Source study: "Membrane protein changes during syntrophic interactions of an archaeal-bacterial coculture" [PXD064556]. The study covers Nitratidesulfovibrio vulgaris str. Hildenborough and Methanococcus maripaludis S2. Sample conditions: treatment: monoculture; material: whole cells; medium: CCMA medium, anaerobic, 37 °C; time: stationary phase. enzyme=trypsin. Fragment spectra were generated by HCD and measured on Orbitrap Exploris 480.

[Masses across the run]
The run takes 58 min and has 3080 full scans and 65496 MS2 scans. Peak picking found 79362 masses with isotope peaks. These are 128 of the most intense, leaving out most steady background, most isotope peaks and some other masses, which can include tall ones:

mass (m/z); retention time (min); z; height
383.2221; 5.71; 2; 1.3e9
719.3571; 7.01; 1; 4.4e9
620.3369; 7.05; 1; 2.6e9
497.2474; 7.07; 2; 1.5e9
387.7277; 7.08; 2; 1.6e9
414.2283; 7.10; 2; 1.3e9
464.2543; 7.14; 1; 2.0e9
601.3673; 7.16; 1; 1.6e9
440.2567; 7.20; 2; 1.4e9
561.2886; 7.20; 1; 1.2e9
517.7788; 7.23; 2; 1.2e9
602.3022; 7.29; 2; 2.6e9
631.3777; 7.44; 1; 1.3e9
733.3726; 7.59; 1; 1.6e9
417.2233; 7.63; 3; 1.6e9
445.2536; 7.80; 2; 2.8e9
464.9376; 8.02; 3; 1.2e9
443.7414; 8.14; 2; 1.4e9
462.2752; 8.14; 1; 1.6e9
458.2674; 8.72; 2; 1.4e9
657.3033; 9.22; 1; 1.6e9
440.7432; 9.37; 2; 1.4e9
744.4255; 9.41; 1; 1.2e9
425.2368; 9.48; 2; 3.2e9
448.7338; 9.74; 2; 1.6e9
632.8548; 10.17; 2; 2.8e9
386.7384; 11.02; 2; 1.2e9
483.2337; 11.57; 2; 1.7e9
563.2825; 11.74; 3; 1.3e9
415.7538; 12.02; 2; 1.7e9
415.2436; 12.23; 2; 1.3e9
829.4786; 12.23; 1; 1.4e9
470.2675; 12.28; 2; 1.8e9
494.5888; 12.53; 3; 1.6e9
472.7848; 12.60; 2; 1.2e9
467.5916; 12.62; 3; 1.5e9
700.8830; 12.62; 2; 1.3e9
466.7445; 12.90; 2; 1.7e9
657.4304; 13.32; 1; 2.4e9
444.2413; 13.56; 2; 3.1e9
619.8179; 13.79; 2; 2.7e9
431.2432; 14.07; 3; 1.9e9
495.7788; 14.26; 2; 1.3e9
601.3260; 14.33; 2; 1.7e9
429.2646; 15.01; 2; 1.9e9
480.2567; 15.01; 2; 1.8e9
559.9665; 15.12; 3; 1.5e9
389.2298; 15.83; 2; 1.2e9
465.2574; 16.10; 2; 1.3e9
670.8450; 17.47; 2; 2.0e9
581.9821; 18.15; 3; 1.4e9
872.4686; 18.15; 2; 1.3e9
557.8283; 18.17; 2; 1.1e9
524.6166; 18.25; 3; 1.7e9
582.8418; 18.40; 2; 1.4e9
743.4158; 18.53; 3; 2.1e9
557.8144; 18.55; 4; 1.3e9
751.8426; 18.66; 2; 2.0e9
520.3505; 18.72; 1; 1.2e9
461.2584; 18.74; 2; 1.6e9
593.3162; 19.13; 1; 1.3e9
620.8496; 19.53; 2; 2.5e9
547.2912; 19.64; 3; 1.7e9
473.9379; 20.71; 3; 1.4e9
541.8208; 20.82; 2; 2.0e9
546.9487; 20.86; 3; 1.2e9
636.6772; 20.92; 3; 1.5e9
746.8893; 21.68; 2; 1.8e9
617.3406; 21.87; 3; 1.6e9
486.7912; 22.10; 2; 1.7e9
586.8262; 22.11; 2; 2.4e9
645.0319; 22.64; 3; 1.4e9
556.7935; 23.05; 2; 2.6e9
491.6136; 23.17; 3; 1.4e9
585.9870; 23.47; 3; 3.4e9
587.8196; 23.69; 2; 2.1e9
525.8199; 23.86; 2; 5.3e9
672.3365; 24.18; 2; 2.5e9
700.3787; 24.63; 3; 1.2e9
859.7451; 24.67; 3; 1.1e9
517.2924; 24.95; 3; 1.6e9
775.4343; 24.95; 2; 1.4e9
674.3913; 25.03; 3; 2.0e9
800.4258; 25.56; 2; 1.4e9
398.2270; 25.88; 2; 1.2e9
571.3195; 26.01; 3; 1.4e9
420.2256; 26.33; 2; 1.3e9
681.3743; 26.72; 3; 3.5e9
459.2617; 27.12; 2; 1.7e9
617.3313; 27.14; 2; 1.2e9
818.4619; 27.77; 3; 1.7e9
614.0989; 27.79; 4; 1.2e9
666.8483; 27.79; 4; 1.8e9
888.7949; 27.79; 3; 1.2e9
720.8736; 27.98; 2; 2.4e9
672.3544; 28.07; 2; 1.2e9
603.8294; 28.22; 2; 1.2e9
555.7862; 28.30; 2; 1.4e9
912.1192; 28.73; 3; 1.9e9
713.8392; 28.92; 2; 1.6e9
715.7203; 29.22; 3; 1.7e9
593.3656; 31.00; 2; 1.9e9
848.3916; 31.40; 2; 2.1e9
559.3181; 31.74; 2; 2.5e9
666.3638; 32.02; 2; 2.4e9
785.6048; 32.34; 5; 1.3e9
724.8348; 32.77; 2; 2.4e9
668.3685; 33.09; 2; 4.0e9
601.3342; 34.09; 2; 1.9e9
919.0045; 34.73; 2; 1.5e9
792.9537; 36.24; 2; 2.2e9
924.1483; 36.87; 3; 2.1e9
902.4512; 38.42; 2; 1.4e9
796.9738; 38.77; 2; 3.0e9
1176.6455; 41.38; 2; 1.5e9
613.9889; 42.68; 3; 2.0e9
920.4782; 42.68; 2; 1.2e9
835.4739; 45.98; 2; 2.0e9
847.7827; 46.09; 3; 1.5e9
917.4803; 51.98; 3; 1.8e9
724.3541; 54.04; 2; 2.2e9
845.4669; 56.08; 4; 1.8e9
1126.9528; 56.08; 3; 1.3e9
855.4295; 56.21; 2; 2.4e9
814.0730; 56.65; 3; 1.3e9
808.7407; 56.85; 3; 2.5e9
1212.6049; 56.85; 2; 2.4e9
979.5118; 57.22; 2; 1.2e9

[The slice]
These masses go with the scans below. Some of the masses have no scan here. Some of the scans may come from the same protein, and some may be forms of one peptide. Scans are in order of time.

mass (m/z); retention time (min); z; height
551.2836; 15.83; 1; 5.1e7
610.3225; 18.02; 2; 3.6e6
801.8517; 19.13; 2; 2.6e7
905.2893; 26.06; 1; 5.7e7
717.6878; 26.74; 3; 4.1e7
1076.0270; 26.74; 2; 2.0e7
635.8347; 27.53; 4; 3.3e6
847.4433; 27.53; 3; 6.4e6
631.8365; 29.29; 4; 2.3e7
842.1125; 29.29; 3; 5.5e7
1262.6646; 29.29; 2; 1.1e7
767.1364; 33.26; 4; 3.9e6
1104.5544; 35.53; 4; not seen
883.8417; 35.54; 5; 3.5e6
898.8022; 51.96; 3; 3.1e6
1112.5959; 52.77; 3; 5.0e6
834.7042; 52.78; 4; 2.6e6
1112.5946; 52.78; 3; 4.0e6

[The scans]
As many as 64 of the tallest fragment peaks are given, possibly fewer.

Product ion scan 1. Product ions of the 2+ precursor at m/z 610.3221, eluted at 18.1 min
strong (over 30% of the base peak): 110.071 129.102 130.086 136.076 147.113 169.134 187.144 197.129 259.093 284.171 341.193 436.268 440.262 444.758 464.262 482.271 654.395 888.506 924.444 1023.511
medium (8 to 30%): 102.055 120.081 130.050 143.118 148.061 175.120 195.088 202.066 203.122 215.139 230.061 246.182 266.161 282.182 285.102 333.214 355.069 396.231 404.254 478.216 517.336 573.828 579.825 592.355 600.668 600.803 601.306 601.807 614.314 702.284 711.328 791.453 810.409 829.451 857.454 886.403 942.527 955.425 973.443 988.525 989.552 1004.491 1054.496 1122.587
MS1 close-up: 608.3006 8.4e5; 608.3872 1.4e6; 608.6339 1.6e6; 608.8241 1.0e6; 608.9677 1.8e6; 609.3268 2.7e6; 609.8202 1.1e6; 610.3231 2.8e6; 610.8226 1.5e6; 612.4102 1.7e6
Sequences that fit:
1) PVVNVNDAYTK [99%]
Source protein: S-inosyl-L-homocysteine hydrolase (ahcY, Q6LYR8)
Fragment assignments: y1-H2O 129.102; a2 169.134; y1 147.113; y9 1023.511; b2 197.129; y8 924.444; y1-NH3 130.086; imm Y 136.076; y6 711.328; prec-NH3^2 601.807; y10 1122.587

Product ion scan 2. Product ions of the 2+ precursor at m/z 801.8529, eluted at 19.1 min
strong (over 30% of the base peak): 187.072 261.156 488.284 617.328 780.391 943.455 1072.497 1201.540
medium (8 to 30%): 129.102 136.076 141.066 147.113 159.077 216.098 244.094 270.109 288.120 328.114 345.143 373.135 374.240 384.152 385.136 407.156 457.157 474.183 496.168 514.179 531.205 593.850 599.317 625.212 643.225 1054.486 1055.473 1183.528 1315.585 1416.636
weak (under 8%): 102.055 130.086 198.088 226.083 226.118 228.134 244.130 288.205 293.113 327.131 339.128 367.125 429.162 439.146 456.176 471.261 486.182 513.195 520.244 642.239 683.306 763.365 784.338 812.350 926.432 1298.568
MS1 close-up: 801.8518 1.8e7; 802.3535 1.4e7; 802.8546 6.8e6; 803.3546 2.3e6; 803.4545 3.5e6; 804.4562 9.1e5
Sequences that fit:
1) GETNEEYYENLNK [99%]
Source protein: S-inosyl-L-homocysteine hydrolase (ahcY, Q6LYR8)
Fragment assignments: y7 943.455; y6 780.391; y8 1072.497; b2 187.072; y5 617.328; y9 1201.540; y4 488.284; y2 261.156; internal TN 216.098; y1-H2O 129.102; a2 159.077; y10 1315.585; y3 374.240; internal NE 244.094; internal ETN 345.143; b5 531.205; b3 288.120; y1 147.113; b5-NH3 514.179; y8-H2O 1054.486; imm Y 136.076; b4-NH3 385.136; y9-H2O 1183.528; b3-H2O 270.109; b6-NH3 643.225; y8-NH3 1055.473; b4-H2O 384.152; y11 1416.636; internal YEN 407.156; internal ETNE 474.183; internal NEE 373.135; y5-H2O 599.317; internal ETN-H2O 327.131; b5-H2O 513.195; b6-H2O 642.239; imm E 102.055; y7-NH3 926.432; y10-NH3 1298.568; y2-NH3 244.130; internal EYY 456.176; y1-NH3 130.086; y6-NH3 763.365; internal EY 293.113; y4-NH3 471.261; internal NE-H2O 226.083; internal YENL 520.244; internal TN-H2O 198.088; internal NL 228.134

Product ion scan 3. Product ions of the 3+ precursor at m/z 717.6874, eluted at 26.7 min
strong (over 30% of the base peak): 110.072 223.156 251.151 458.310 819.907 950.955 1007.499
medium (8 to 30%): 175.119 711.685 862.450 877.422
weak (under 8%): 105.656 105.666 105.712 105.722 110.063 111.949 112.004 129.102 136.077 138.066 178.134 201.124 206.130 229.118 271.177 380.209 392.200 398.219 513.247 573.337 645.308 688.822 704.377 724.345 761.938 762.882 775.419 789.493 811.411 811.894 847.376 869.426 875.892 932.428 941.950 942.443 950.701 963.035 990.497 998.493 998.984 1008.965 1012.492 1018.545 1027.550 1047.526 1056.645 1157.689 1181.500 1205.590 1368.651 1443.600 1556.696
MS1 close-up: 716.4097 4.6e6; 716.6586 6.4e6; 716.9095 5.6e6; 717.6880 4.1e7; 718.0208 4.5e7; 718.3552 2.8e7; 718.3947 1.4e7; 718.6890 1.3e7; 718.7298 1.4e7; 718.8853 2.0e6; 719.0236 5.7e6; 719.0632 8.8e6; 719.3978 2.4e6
Sequences that fit:
1) HLFDNRYGTGQSAMDGIIR [99%]
Source protein: S-inosyl-L-homocysteine hydrolase (ahcY, Q6LYR8)
Fragment assignments: y17^2 950.955; imm H 110.072; y18^2 1007.499; a2 223.156; b2 251.151; y15^2 819.907; y4 458.310; y16^2 877.422; y1 175.119; y8 862.450; prec-H2O^3 711.685; y17-NH3^2 942.443; b4 513.247; b3-H2O 380.209; y6 704.377; y7 775.419; b15^2 847.376; y18-NH3^2 998.984; y17-H2O^2 941.950; y10 1047.526; b3 398.219; y5 573.337; b11^2 645.308; y2-NH3 271.177; y12 1205.590; b16^2 875.892; b12^2 688.822; y13 1368.651; b13^2 724.345; y9 990.497; y18-H2O^2 998.493; y14^2 762.882; imm Y 136.077; b6^2 392.200; b17^2 932.428

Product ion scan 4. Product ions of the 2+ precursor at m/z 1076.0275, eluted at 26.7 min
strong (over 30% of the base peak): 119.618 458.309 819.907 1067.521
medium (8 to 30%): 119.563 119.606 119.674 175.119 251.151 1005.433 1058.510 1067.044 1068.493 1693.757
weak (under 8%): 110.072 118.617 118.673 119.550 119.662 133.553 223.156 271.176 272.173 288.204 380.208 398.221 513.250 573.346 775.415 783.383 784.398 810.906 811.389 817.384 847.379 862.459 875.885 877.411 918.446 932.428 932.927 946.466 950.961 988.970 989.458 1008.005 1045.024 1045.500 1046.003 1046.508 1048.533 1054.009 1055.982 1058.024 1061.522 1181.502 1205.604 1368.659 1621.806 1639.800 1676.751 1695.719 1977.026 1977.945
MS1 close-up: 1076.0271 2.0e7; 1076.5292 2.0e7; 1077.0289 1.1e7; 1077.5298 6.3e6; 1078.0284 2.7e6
The same neutral mass as scan 3, at another charge and at about the same time. Recurring here: that scan's y5, y7, y8, y12, y13, y15^2, y16^2 and y17^2.
Sequences that fit:
1) HLFDNRYGTGQSAMDGIIR [99%]
Source protein: S-inosyl-L-homocysteine hydrolase (ahcY, Q6LYR8)
Fragment assignments: y4 458.309; y15^2 819.907; prec-NH3^2 1067.521; b15 1693.757; y1 175.119; b2 251.151; b4 513.250; a2 223.156; imm H 110.072; y13 1368.659; b17^2 13C 932.927; b16^2 875.885; y15-NH3^2 811.389; b6 783.383; b17^2 932.428; y17^2 950.961; y12 1205.604; y16^2 877.411; y2-NH3 271.176; b18^2 988.970; y8 862.459; y5 573.346; b3-H2O 380.208; b7 946.466; b15^2 847.379; y2 288.204; b3 398.221; y7 775.415; y15-H2O^2 810.906; y15-NH3 1621.806

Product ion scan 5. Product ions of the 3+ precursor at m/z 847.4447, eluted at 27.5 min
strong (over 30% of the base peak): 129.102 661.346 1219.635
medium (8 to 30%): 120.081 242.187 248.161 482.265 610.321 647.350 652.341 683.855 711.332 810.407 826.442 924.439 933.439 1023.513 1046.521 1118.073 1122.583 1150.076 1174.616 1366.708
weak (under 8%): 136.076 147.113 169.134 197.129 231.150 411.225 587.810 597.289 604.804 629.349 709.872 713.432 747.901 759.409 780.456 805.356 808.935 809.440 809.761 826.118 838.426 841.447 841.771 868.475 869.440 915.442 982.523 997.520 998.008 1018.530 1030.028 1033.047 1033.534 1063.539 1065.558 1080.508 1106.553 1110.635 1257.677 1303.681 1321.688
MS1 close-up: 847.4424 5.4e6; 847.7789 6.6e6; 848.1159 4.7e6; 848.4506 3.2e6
Compared with scan 1, this peptide measures about 1320.68 Da heavier. The peaks in common include scan 1's y1, y6, y8, y9 and y10.
Sequences that fit:
1) LKSM[Oxidation]AEEGALKFPVVNVNDAYTK [99%]
Source protein: S-inosyl-L-homocysteine hydrolase (ahcY, Q6LYR8)
Fragment assignments: y1-H2O 129.102; y11 1219.635; b12^2 661.346; y11^2 610.321; b10 1046.521; y9 1023.513; y21^2 1150.076; b2 242.187; y8 924.439; b9 933.439; y12 1366.708; y12^2 683.855; y7 810.407; b12-H2O^2 652.341; y2 248.161; y6 711.332; y10 1122.583; y21-CH4SO^2 1118.073; imm F 120.081; y4 482.265; b11 1174.616; b12 1321.688; prec-NH3^3 841.771; internal PV 197.129; b10-CH4SO 982.523; internal PV-CO 169.134; b15^2 13C 809.440; b14^2 759.409; y1 147.113; y3 411.225; imm Y 136.076; b11^2 587.810; y18^2 997.520; b9-CH4SO 869.440; y16^2 868.475; b20^2 1065.558; prec-H2O^3 841.447; b12-H2O 1303.681; y13^2 747.901; y5 597.289; y20^2 1106.553; b15^2 808.935; b13^2 709.872; b19^2 1030.028; a10 1018.530

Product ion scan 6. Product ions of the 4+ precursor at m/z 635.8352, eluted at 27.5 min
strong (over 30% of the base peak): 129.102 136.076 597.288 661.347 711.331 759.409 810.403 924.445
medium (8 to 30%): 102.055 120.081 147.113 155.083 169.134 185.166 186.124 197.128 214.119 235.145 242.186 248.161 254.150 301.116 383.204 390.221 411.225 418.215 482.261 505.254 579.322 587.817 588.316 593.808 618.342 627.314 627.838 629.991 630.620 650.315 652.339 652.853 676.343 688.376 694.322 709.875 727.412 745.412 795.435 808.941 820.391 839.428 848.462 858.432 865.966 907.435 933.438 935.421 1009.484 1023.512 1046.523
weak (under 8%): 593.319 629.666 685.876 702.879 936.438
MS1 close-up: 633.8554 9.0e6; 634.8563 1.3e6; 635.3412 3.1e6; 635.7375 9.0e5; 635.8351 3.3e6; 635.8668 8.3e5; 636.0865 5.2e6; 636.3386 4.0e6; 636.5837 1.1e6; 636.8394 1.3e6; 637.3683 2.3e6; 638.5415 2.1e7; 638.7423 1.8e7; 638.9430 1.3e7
Same neutral mass as scan 5, at another charge and at about the same time. Recurring here: that scan's y2, y3, y4, y5, y6, y7, y8 and y9.
Sequences that fit:
1) LKSM[Oxidation]AEEGALKFPVVNVNDAYTK [99%]
Source protein: S-inosyl-L-homocysteine hydrolase (ahcY, Q6LYR8)
Fragment assignments: y1-H2O 129.102; y6 711.331; b14^2 759.409; b12^2 661.347; y8 924.445; imm Y 136.076; y7 810.403; y5 597.288; b15^2 808.941; imm F 120.081; b10 1046.523; y1 147.113; y4 482.261; b16^2 865.966; y2 248.161; b12-H2O^2 652.339; internal VN 214.119; internal VN-CO 186.124; b2 242.186; b13^2 709.875; y3 411.225; b9 933.438; internal PV-CO 169.134; internal PV 197.128; imm E 102.055; y9 1023.512; y14-H2O^2 795.435; b6 676.343; internal NDA 301.116; b11^2 13C 588.316; y16^3 579.322; b11^2 587.817

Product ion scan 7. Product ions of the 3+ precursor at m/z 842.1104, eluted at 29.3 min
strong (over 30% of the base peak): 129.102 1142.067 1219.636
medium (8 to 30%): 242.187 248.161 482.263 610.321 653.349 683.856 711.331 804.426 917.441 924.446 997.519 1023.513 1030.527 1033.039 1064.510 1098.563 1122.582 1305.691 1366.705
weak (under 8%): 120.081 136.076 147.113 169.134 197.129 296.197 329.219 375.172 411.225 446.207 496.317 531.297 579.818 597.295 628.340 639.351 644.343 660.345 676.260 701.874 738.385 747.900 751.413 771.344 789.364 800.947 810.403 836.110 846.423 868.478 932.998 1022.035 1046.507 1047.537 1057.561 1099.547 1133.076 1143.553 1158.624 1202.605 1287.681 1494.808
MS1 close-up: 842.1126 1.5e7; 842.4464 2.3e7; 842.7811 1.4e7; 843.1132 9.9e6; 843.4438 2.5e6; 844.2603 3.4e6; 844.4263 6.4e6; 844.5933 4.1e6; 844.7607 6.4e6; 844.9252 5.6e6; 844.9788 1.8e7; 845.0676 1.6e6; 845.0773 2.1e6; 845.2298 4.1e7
Compared with scan 6, this peptide measures about 16.00 Da lighter. Shared peaks include that scan's y2, y3, y4, y5, y6, y7, y8 and y9. Shifted by that mass, divided by the ion's charge: that scan's b6 to 660.345, b9 to 917.441, b10 to 1030.527, b11^2 to 579.818, b12^2 to 653.349.
Sequences that fit:
1) LKSMAEEGALKFPVVNVNDAYTK [98%]
Source protein: S-inosyl-L-homocysteine hydrolase (ahcY, Q6LYR8)
Fragment assignments: y1-H2O 129.102; y11 1219.636; y21^2 1142.067; b2 242.187; y9 1023.513; y11^2 610.321; y8 924.446; b10 1030.527; y12 1366.705; b12^2 653.349; y12^2 683.856; b9 917.441; y19^2 1033.039; y6 711.331; b12 1305.691; y4 482.263; y2 248.161; y18^2 997.519; y20^2 1098.563; y10 1122.582; y7 810.403; b11 1158.624; internal PV-CO 169.134; b12-H2O^2 644.343; internal PV 197.129; imm F 120.081; b14^2 751.413; b3 329.219; y3 411.225; y16^2 868.478; y1 147.113; b15^2 800.947; y17^2 932.998; b12-H2O 1287.681; b13^2 701.874; y21-H2O^2 1133.076; y5 597.295; imm Y 136.076; y13^2 747.900; b5 531.297; y13 1494.808; b6 660.345; prec-H2O^3 836.110; b20^2 1057.561; internal PVV 296.197; b19^2 1022.035; y11-NH3 1202.605; b11^2 579.818

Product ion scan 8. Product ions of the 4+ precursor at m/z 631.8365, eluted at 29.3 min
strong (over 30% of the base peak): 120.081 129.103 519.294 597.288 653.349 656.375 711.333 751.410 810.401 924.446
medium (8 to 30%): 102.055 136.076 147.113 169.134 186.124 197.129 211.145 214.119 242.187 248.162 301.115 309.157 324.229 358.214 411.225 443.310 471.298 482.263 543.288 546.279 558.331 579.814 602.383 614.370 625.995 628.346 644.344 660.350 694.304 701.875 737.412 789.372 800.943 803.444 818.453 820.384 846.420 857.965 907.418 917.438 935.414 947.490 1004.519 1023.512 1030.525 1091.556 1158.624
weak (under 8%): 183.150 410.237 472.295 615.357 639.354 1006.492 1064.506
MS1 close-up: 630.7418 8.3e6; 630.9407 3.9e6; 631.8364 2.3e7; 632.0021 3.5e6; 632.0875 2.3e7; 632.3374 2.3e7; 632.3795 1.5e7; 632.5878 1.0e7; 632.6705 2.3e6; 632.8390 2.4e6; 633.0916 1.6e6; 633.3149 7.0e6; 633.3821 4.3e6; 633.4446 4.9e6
The same neutral mass as scan 7, in a different charge state and at about the same time. The peaks in common include that scan's y2, y3, y4, y5, y6, y7, y8 and y9.
Sequences that fit:
1) LKSMAEEGALKFPVVNVNDAYTK [75%]
2) LKAM[Oxidation]AEEGALKFPVVNVNDAYTK [25%]
Source protein: S-inosyl-L-homocysteine hydrolase (ahcY, Q6LYR8), if the peptide is right
Fragment assignments, assuming the first: y6 711.333; y1-H2O 129.103; b12^2 653.349; b14^2 751.410; y8 924.446; imm F 120.081; y7 810.401; y5 597.288; b10 1030.525; b15^2 800.943; y4 482.263; y3 411.225; b16^2 857.965; b2 242.187; internal VN 214.119; y2 248.162; b9 917.438; internal VN-CO 186.124; b13^2 701.875; imm E 102.055; y9 1023.512; y8-NH3 907.418; b12-H2O^2 644.344; b11^2 579.814; imm Y 136.076; internal PV-CO 169.134; internal NDA 301.115; internal PV 197.129; b11 1158.624; y6-NH3 694.304; y1 147.113; y9-NH3 1006.492; internal KFPV 472.295

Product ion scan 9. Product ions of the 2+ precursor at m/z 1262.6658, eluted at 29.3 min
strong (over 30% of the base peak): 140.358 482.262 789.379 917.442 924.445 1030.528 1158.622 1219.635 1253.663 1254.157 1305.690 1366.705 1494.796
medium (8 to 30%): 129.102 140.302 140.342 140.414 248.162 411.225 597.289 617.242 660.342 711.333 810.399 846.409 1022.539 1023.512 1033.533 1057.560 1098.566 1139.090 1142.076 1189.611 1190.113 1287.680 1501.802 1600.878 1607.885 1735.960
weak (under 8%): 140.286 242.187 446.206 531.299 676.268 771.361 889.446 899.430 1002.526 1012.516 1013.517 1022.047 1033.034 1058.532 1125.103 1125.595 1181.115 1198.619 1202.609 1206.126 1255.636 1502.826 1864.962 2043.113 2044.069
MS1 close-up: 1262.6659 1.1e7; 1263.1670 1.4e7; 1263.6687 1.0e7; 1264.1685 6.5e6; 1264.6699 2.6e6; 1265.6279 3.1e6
Same neutral mass as scan 7, at another charge and at about the same time. Shared peaks include that scan's y8, y9, y11, y12, y13, y19^2, y20^2 and y21^2.
Sequences that fit:
1) LKSMAEEGALKFPVVNVNDAYTK [80%]
2) LKAM[Oxidation]AEEGALKFPVVNVNDAYTK [20%]
Source protein: S-inosyl-L-homocysteine hydrolase (ahcY, Q6LYR8), if the peptide is right
Fragment assignments, assuming the first: y11 1219.635; prec-NH3^2 1254.157; y12 1366.705; b12 1305.690; b10 1030.528; y4 482.262; b11 1158.622; b9 917.442; y8 924.445; prec-H2O^2 1253.663; y13 1494.796; b7 789.379; y6 711.333; b12-H2O 1287.680; y21^2 1142.076; y3 411.225; y9 1023.512; b22^2 13C 1190.113; b21^2 1139.090; y1-H2O 129.102; b6 660.342; y5 597.289; y7 810.399; b20^2 1057.560; y2 248.162; y16 1735.960; y14 1607.885; b22^2 1189.611; b15 1600.878; b8 846.409; b14 1501.802; y19^2 13C 1033.533; y20^2 1098.566; b2 242.187; b19^2 1022.047; b5 531.299; a10 1002.526; y11-NH3 1202.609; b10-H2O 13C 1013.517; b9-H2O 899.430; y17 1864.962; b10-H2O 1012.516; y22^2 1206.126; y19^2 1033.034; a9 889.446

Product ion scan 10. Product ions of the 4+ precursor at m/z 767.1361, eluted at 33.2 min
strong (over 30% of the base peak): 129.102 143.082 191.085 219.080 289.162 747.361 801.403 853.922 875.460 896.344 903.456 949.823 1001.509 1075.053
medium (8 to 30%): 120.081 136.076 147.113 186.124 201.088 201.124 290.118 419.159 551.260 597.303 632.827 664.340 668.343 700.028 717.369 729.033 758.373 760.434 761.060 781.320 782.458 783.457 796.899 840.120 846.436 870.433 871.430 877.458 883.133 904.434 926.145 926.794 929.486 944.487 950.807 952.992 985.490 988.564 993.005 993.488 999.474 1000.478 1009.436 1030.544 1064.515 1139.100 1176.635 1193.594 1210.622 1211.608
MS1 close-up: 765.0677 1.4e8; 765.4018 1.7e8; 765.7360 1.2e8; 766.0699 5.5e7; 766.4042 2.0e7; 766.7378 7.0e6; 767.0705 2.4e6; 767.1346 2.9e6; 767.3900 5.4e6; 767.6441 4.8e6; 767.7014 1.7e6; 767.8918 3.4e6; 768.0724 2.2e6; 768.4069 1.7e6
Sequences that fit:
1) SMAEEGALKFPVVNVNDAYTKHLFDNR [99%]
Source protein: S-inosyl-L-homocysteine hydrolase (ahcY, Q6LYR8)
Fragment assignments: y17^2 1001.509; a2 191.085; y2 289.162; b2 219.080; y25^3 949.823; y14^2 853.922; y15^2 903.456; y18^2 1075.053; y12^2 747.361; y6 801.403; imm Y 136.076; y10^2 632.827; y9 1193.594; imm F 120.081; b3 290.118; y13^2 796.899; y22^3 840.120; b10 1064.515; y24^3 926.145; internal AE 201.088; y23^3 883.133; y9^2 597.303; y16-NH3^2 944.487; y8 1030.544; y26^3 993.488; y5 664.340; y4 551.260; b4 419.159; y16^2 952.992; y19^2 1139.100; y17-NH3^2 993.005; y7 929.486

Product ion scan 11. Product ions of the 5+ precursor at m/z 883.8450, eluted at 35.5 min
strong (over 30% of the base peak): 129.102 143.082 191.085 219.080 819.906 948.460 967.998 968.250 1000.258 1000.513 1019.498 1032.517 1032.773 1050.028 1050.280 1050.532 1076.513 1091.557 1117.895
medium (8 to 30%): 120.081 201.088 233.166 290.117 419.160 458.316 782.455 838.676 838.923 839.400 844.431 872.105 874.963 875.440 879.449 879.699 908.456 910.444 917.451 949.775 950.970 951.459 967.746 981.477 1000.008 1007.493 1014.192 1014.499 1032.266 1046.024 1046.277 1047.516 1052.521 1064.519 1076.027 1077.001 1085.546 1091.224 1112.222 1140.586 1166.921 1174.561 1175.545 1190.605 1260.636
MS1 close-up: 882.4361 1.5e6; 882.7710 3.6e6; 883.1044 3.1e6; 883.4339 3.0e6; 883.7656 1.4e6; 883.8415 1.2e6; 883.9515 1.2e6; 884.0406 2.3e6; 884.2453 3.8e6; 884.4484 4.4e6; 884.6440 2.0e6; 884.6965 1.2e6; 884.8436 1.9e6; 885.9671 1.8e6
Compared with scan 10, the neutral mass is about 1349.67 Da heavier. Shared peaks include scan 10's b2, b3, b4 and b10.
Sequences that fit:
1) SMAEEGALKFPVVNVNDAYTKHLFDNRYGTGQSAMDGIIR [90%]
Source protein: S-inosyl-L-homocysteine hydrolase (ahcY, Q6LYR8)
Fragment assignments: a2 191.085; y27^3 1019.498; b2 219.080; y30^3 1117.895; y25^3 948.460; y15^2 819.906; y28^3 1052.521; b9 917.451; y19^2 1076.027; y31^3 1166.921; b3 290.117; imm F 120.081; y4 458.316; y26^3 981.477; y23^3 872.105; b10 1064.519; y17^2 950.970; y29^3 1085.546; y21^2 1190.605; b4 419.160; y18^2 1007.493; y10 1047.516; y24^3 910.444; b12 1260.636; y8-H2O 844.431

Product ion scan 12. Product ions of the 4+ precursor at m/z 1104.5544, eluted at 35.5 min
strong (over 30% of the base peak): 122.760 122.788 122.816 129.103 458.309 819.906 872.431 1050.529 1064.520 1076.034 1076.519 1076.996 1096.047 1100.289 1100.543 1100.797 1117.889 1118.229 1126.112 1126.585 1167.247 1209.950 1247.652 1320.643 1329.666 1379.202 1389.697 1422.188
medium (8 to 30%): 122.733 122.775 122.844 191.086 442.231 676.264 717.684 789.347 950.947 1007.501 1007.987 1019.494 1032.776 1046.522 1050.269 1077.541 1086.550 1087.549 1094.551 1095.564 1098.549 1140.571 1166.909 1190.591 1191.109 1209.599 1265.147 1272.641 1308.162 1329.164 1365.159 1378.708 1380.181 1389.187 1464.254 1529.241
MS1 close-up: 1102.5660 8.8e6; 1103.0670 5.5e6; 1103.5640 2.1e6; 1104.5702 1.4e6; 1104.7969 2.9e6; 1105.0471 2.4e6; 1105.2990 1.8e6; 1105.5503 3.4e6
The same neutral mass as scan 11, in a different charge state and at about the same time. Recurring here: that scan's y4, y15^2, y18^2, y19^2, y21^2, y27^3, y30^3 and y31^3.
Sequences that fit:
1) SMAEEGALKFPVVNVNDAYTKHLFDNRYGTGQSAMDGIIR [90%]
Source protein: S-inosyl-L-homocysteine hydrolase (ahcY, Q6LYR8)
Fragment assignments: y15^2 819.906; y30^3 13C 1118.229; prec-NH3^4 13C2 1100.797; prec-NH3^4 13C 1100.543; y4 458.309; prec-NH3^4 1100.289; y19^2 1076.034; b10 1064.520; b25^2 13C 1389.697; y30^3 1117.889; y25^2 1422.188; y18^2 1007.501; y17^2 950.947; y32^3 1209.599; b8 789.347; y21^2 1190.591; b7 676.264; a2 191.086; b25^2 1389.187; y31^3 1166.909; y19^3 717.684; b25-H2O^2 1380.181; y27^3 1019.494; y24^2 1365.159

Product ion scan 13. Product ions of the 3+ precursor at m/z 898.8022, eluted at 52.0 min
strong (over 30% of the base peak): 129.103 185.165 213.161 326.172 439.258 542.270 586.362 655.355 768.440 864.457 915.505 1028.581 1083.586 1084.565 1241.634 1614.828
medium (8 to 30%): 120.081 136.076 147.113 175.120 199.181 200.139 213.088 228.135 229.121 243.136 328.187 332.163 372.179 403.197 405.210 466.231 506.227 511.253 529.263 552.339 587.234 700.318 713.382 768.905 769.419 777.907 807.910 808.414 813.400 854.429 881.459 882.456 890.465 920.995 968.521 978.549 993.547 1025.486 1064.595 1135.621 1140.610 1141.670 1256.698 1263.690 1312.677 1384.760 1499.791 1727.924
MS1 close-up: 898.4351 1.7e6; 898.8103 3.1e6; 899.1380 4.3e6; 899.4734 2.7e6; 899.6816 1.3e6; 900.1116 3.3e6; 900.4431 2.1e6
Sequences that fit:
1) VLDSNPDIIIDDGADLIFLIHTER [90%]
Source protein: S-inosyl-L-homocysteine hydrolase (ahcY, Q6LYR8)
Fragment assignments: y7 915.505; y4 542.270; y19^2 1083.586; a2 185.165; y5 655.355; internal PDI 326.172; y6 768.440; internal PDII 439.258; y8 1028.581; y14 1614.828; b2 213.161; y15^2 864.457; y22^2 1241.634; y12 1384.760; b3 328.187; y10 1256.698; y16^2 920.995; y9 1141.670; internal PD 213.088; y15 1727.924; y3 405.210; b5 529.263; imm F 120.081; y13 1499.791; y20^2 1140.610; internal LD 229.121; y1 175.120; b8 854.429; y17-H2O^2 968.521; y14^2 13C 808.414; internal PDIII 552.339; y14^2 807.910; b5-H2O 511.253

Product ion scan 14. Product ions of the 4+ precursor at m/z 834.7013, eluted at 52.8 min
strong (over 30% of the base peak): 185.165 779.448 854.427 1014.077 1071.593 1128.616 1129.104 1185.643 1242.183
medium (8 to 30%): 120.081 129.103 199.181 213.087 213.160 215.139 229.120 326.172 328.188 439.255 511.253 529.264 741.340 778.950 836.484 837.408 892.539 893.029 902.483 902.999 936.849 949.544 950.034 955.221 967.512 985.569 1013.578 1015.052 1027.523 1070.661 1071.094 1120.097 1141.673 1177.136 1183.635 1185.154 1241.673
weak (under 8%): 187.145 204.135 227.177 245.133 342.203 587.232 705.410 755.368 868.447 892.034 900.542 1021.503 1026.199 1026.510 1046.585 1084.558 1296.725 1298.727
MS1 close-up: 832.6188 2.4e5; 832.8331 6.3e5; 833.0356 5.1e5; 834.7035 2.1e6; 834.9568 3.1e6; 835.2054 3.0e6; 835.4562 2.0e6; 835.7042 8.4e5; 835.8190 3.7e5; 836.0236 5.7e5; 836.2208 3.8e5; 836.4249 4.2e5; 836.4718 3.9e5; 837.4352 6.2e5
Relative to scan 13, this peptide measures about 641.39 Da heavier. Recurring here: that scan's b2, b3, b5 and b8. Moved by the same mass, divided by the ion's charge: scan 13's y3 to 1046.585 (y9 here), y4 to 1183.635 (y10 here), y5 to 1296.725 (y11 here), y14^2 to 1128.616 (y20^2 here), y15^2 to 1185.154 (y21^2 here).
Sequences that fit:
1) VLDSNPDIIIDDGADLIFLIHTERTELIGK [99%]
Source protein: S-inosyl-L-homocysteine hydrolase (ahcY, Q6LYR8)
Fragment assignments: b8 854.427; y20^2 1128.616; a2 185.165; y13^2 13C 779.448; y22^2 13C 1242.183; y18^2 13C 1014.077; y21^2 1185.154; y18^2 1013.578; b7 741.340; internal PDI 326.172; y13^2 778.950; y1-H2O 129.103; b2 213.160; y10 1183.635; b9 967.512; y15^2 13C 892.539; y16^2 949.544; b5 529.264; y20-NH3^2 1120.097; internal PDII 439.255; y19^2 1071.094; y22^2 1241.673; imm F 120.081; b8-NH3 837.408; b5-H2O 511.253; b3 328.188; y15^2 892.034; y9 1046.585; y12^2 705.410; y11 1296.725; internal DII 342.203; y2 204.135

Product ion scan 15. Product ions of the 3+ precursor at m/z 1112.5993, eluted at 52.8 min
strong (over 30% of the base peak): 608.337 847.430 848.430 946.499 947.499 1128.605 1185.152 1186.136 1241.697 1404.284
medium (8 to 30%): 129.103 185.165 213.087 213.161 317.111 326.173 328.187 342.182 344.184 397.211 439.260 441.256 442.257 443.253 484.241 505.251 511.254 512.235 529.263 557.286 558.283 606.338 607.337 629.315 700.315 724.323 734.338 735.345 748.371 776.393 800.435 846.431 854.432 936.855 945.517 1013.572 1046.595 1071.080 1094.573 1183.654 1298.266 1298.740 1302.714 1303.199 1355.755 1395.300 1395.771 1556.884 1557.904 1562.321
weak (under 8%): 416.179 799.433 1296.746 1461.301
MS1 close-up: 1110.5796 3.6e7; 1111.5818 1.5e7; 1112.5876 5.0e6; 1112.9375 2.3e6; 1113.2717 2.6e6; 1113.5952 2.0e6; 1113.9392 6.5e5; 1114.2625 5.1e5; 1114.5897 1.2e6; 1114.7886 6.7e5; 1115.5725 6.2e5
The same neutral mass as scan 14, in a different charge state and at about the same time. Shared peaks include that scan's y9, y10, y11, y18^2, y19^2, y20^2, y21^2 and y22^2.
Sequences that fit:
1) VLDSNPDIIIDDGADLIFLIHTERTELIGK [90%]
Source protein: S-inosyl-L-homocysteine hydrolase (ahcY, Q6LYR8)
Fragment assignments: y25^2 1404.284; y21^2 1185.152; y22^2 1241.697; y20^2 1128.605; a2 185.165; y10 1183.654; y18^2 1013.572; b5 529.263; y19^2 1071.080; b2 213.161; b3 328.187; b5-H2O 511.254; internal PDI 326.173; internal PDII 439.260; b5-NH3 512.235; b7-NH3 724.323; y25-NH3^2 1395.771; internal TEL 344.184; y24^2 1355.755; y13 1556.884; b8 854.432; internal PD 213.087; y9 1046.595; y1-H2O 129.103; internal DSN 317.111; y28^2 1562.321; b4-H2O 397.211; y11 1296.746; y26^2 1461.301

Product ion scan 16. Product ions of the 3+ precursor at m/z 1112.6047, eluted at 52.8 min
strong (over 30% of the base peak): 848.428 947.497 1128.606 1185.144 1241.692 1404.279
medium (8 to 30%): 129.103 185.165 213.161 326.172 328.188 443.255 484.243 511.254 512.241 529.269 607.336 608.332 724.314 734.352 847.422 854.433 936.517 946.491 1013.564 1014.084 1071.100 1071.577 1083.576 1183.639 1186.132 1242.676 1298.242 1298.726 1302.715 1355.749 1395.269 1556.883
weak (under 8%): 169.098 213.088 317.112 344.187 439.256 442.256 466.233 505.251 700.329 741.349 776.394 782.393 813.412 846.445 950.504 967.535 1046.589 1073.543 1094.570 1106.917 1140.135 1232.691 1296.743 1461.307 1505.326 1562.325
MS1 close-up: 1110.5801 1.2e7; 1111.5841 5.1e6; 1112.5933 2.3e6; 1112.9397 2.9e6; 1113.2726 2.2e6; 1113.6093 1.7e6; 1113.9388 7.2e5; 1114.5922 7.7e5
The same neutral mass as scan 14, at another charge and at about the same time. Shared peaks include scan 14's y9, y10, y11, y18^2, y19^2, y20^2, y21^2 and y22^2.
Sequences that fit:
1) VLDSNPDIIIDDGADLIFLIHTERTELIGK [99%]
Source protein: S-inosyl-L-homocysteine hydrolase (ahcY, Q6LYR8)
Fragment assignments: y25^2 1404.279; y22^2 1241.692; y21^2 1185.144; y20^2 1128.606; y10 1183.639; internal PDI 326.172; y18^2 1013.564; b5 529.269; b3 328.188; y19^2 1071.100; a2 185.165; b2 213.161; y23^2 1298.242; b5-H2O 511.254; b7-NH3 724.314; y1-H2O 129.103; y24^2 1355.749; y25-H2O^2 1395.269; y13 1556.883; b8 854.433; b5-NH3 512.241; internal PDII 439.256; prec-NH3^3 1106.917; y11 1296.743; y28^2 1562.325; y9 1046.589; internal PD 213.088; internal TEL 344.187; b7 741.349; y26^2 1461.307; internal DSN 317.112; y22-H2O^2 1232.691; b9-NH3 950.504; b9 967.535

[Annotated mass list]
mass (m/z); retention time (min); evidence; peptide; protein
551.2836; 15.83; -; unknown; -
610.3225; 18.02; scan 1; PVVNVNDAYTK; ahcY
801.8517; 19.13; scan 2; GETNEEYYENLNK; ahcY
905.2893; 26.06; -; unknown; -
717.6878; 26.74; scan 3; HLFDNRYGTGQSAMDGIIR; ahcY
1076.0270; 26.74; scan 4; HLFDNRYGTGQSAMDGIIR; ahcY
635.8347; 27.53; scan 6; LKSM[Oxidation]AEEGALKFPVVNVNDAYTK; ahcY
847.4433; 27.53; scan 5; LKSM[Oxidation]AEEGALKFPVVNVNDAYTK; ahcY
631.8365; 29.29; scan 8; LKSMAEEGALKFPVVNVNDAYTK (uncertain); ahcY, if the peptide is right
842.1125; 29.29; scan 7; LKSMAEEGALKFPVVNVNDAYTK; ahcY
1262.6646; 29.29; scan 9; LKSMAEEGALKFPVVNVNDAYTK (uncertain); ahcY, if the peptide is right
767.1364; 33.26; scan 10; SMAEEGALKFPVVNVNDAYTKHLFDNR; ahcY
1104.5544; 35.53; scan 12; SMAEEGALKFPVVNVNDAYTKHLFDNRYGTGQSAMDGIIR; ahcY
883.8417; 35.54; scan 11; SMAEEGALKFPVVNVNDAYTKHLFDNRYGTGQSAMDGIIR; ahcY
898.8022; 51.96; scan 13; VLDSNPDIIIDDGADLIFLIHTER; ahcY
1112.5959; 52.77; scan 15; VLDSNPDIIIDDGADLIFLIHTERTELIGK; ahcY
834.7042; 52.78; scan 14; VLDSNPDIIIDDGADLIFLIHTERTELIGK; ahcY
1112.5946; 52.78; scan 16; VLDSNPDIIIDDGADLIFLIHTERTELIGK; ahcY

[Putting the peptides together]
- Scans 1, 2, 3, 4, 5, 6, 7, 10, 11, 12, 13, 14, 15 and 16: 8 peptides of S-inosyl-L-homocysteine hydrolase (ahcY, Q6LYR8). These scans cover residues 99-141 and 156-197 of its 415 residues. Scans 8 and 9 may belong here too.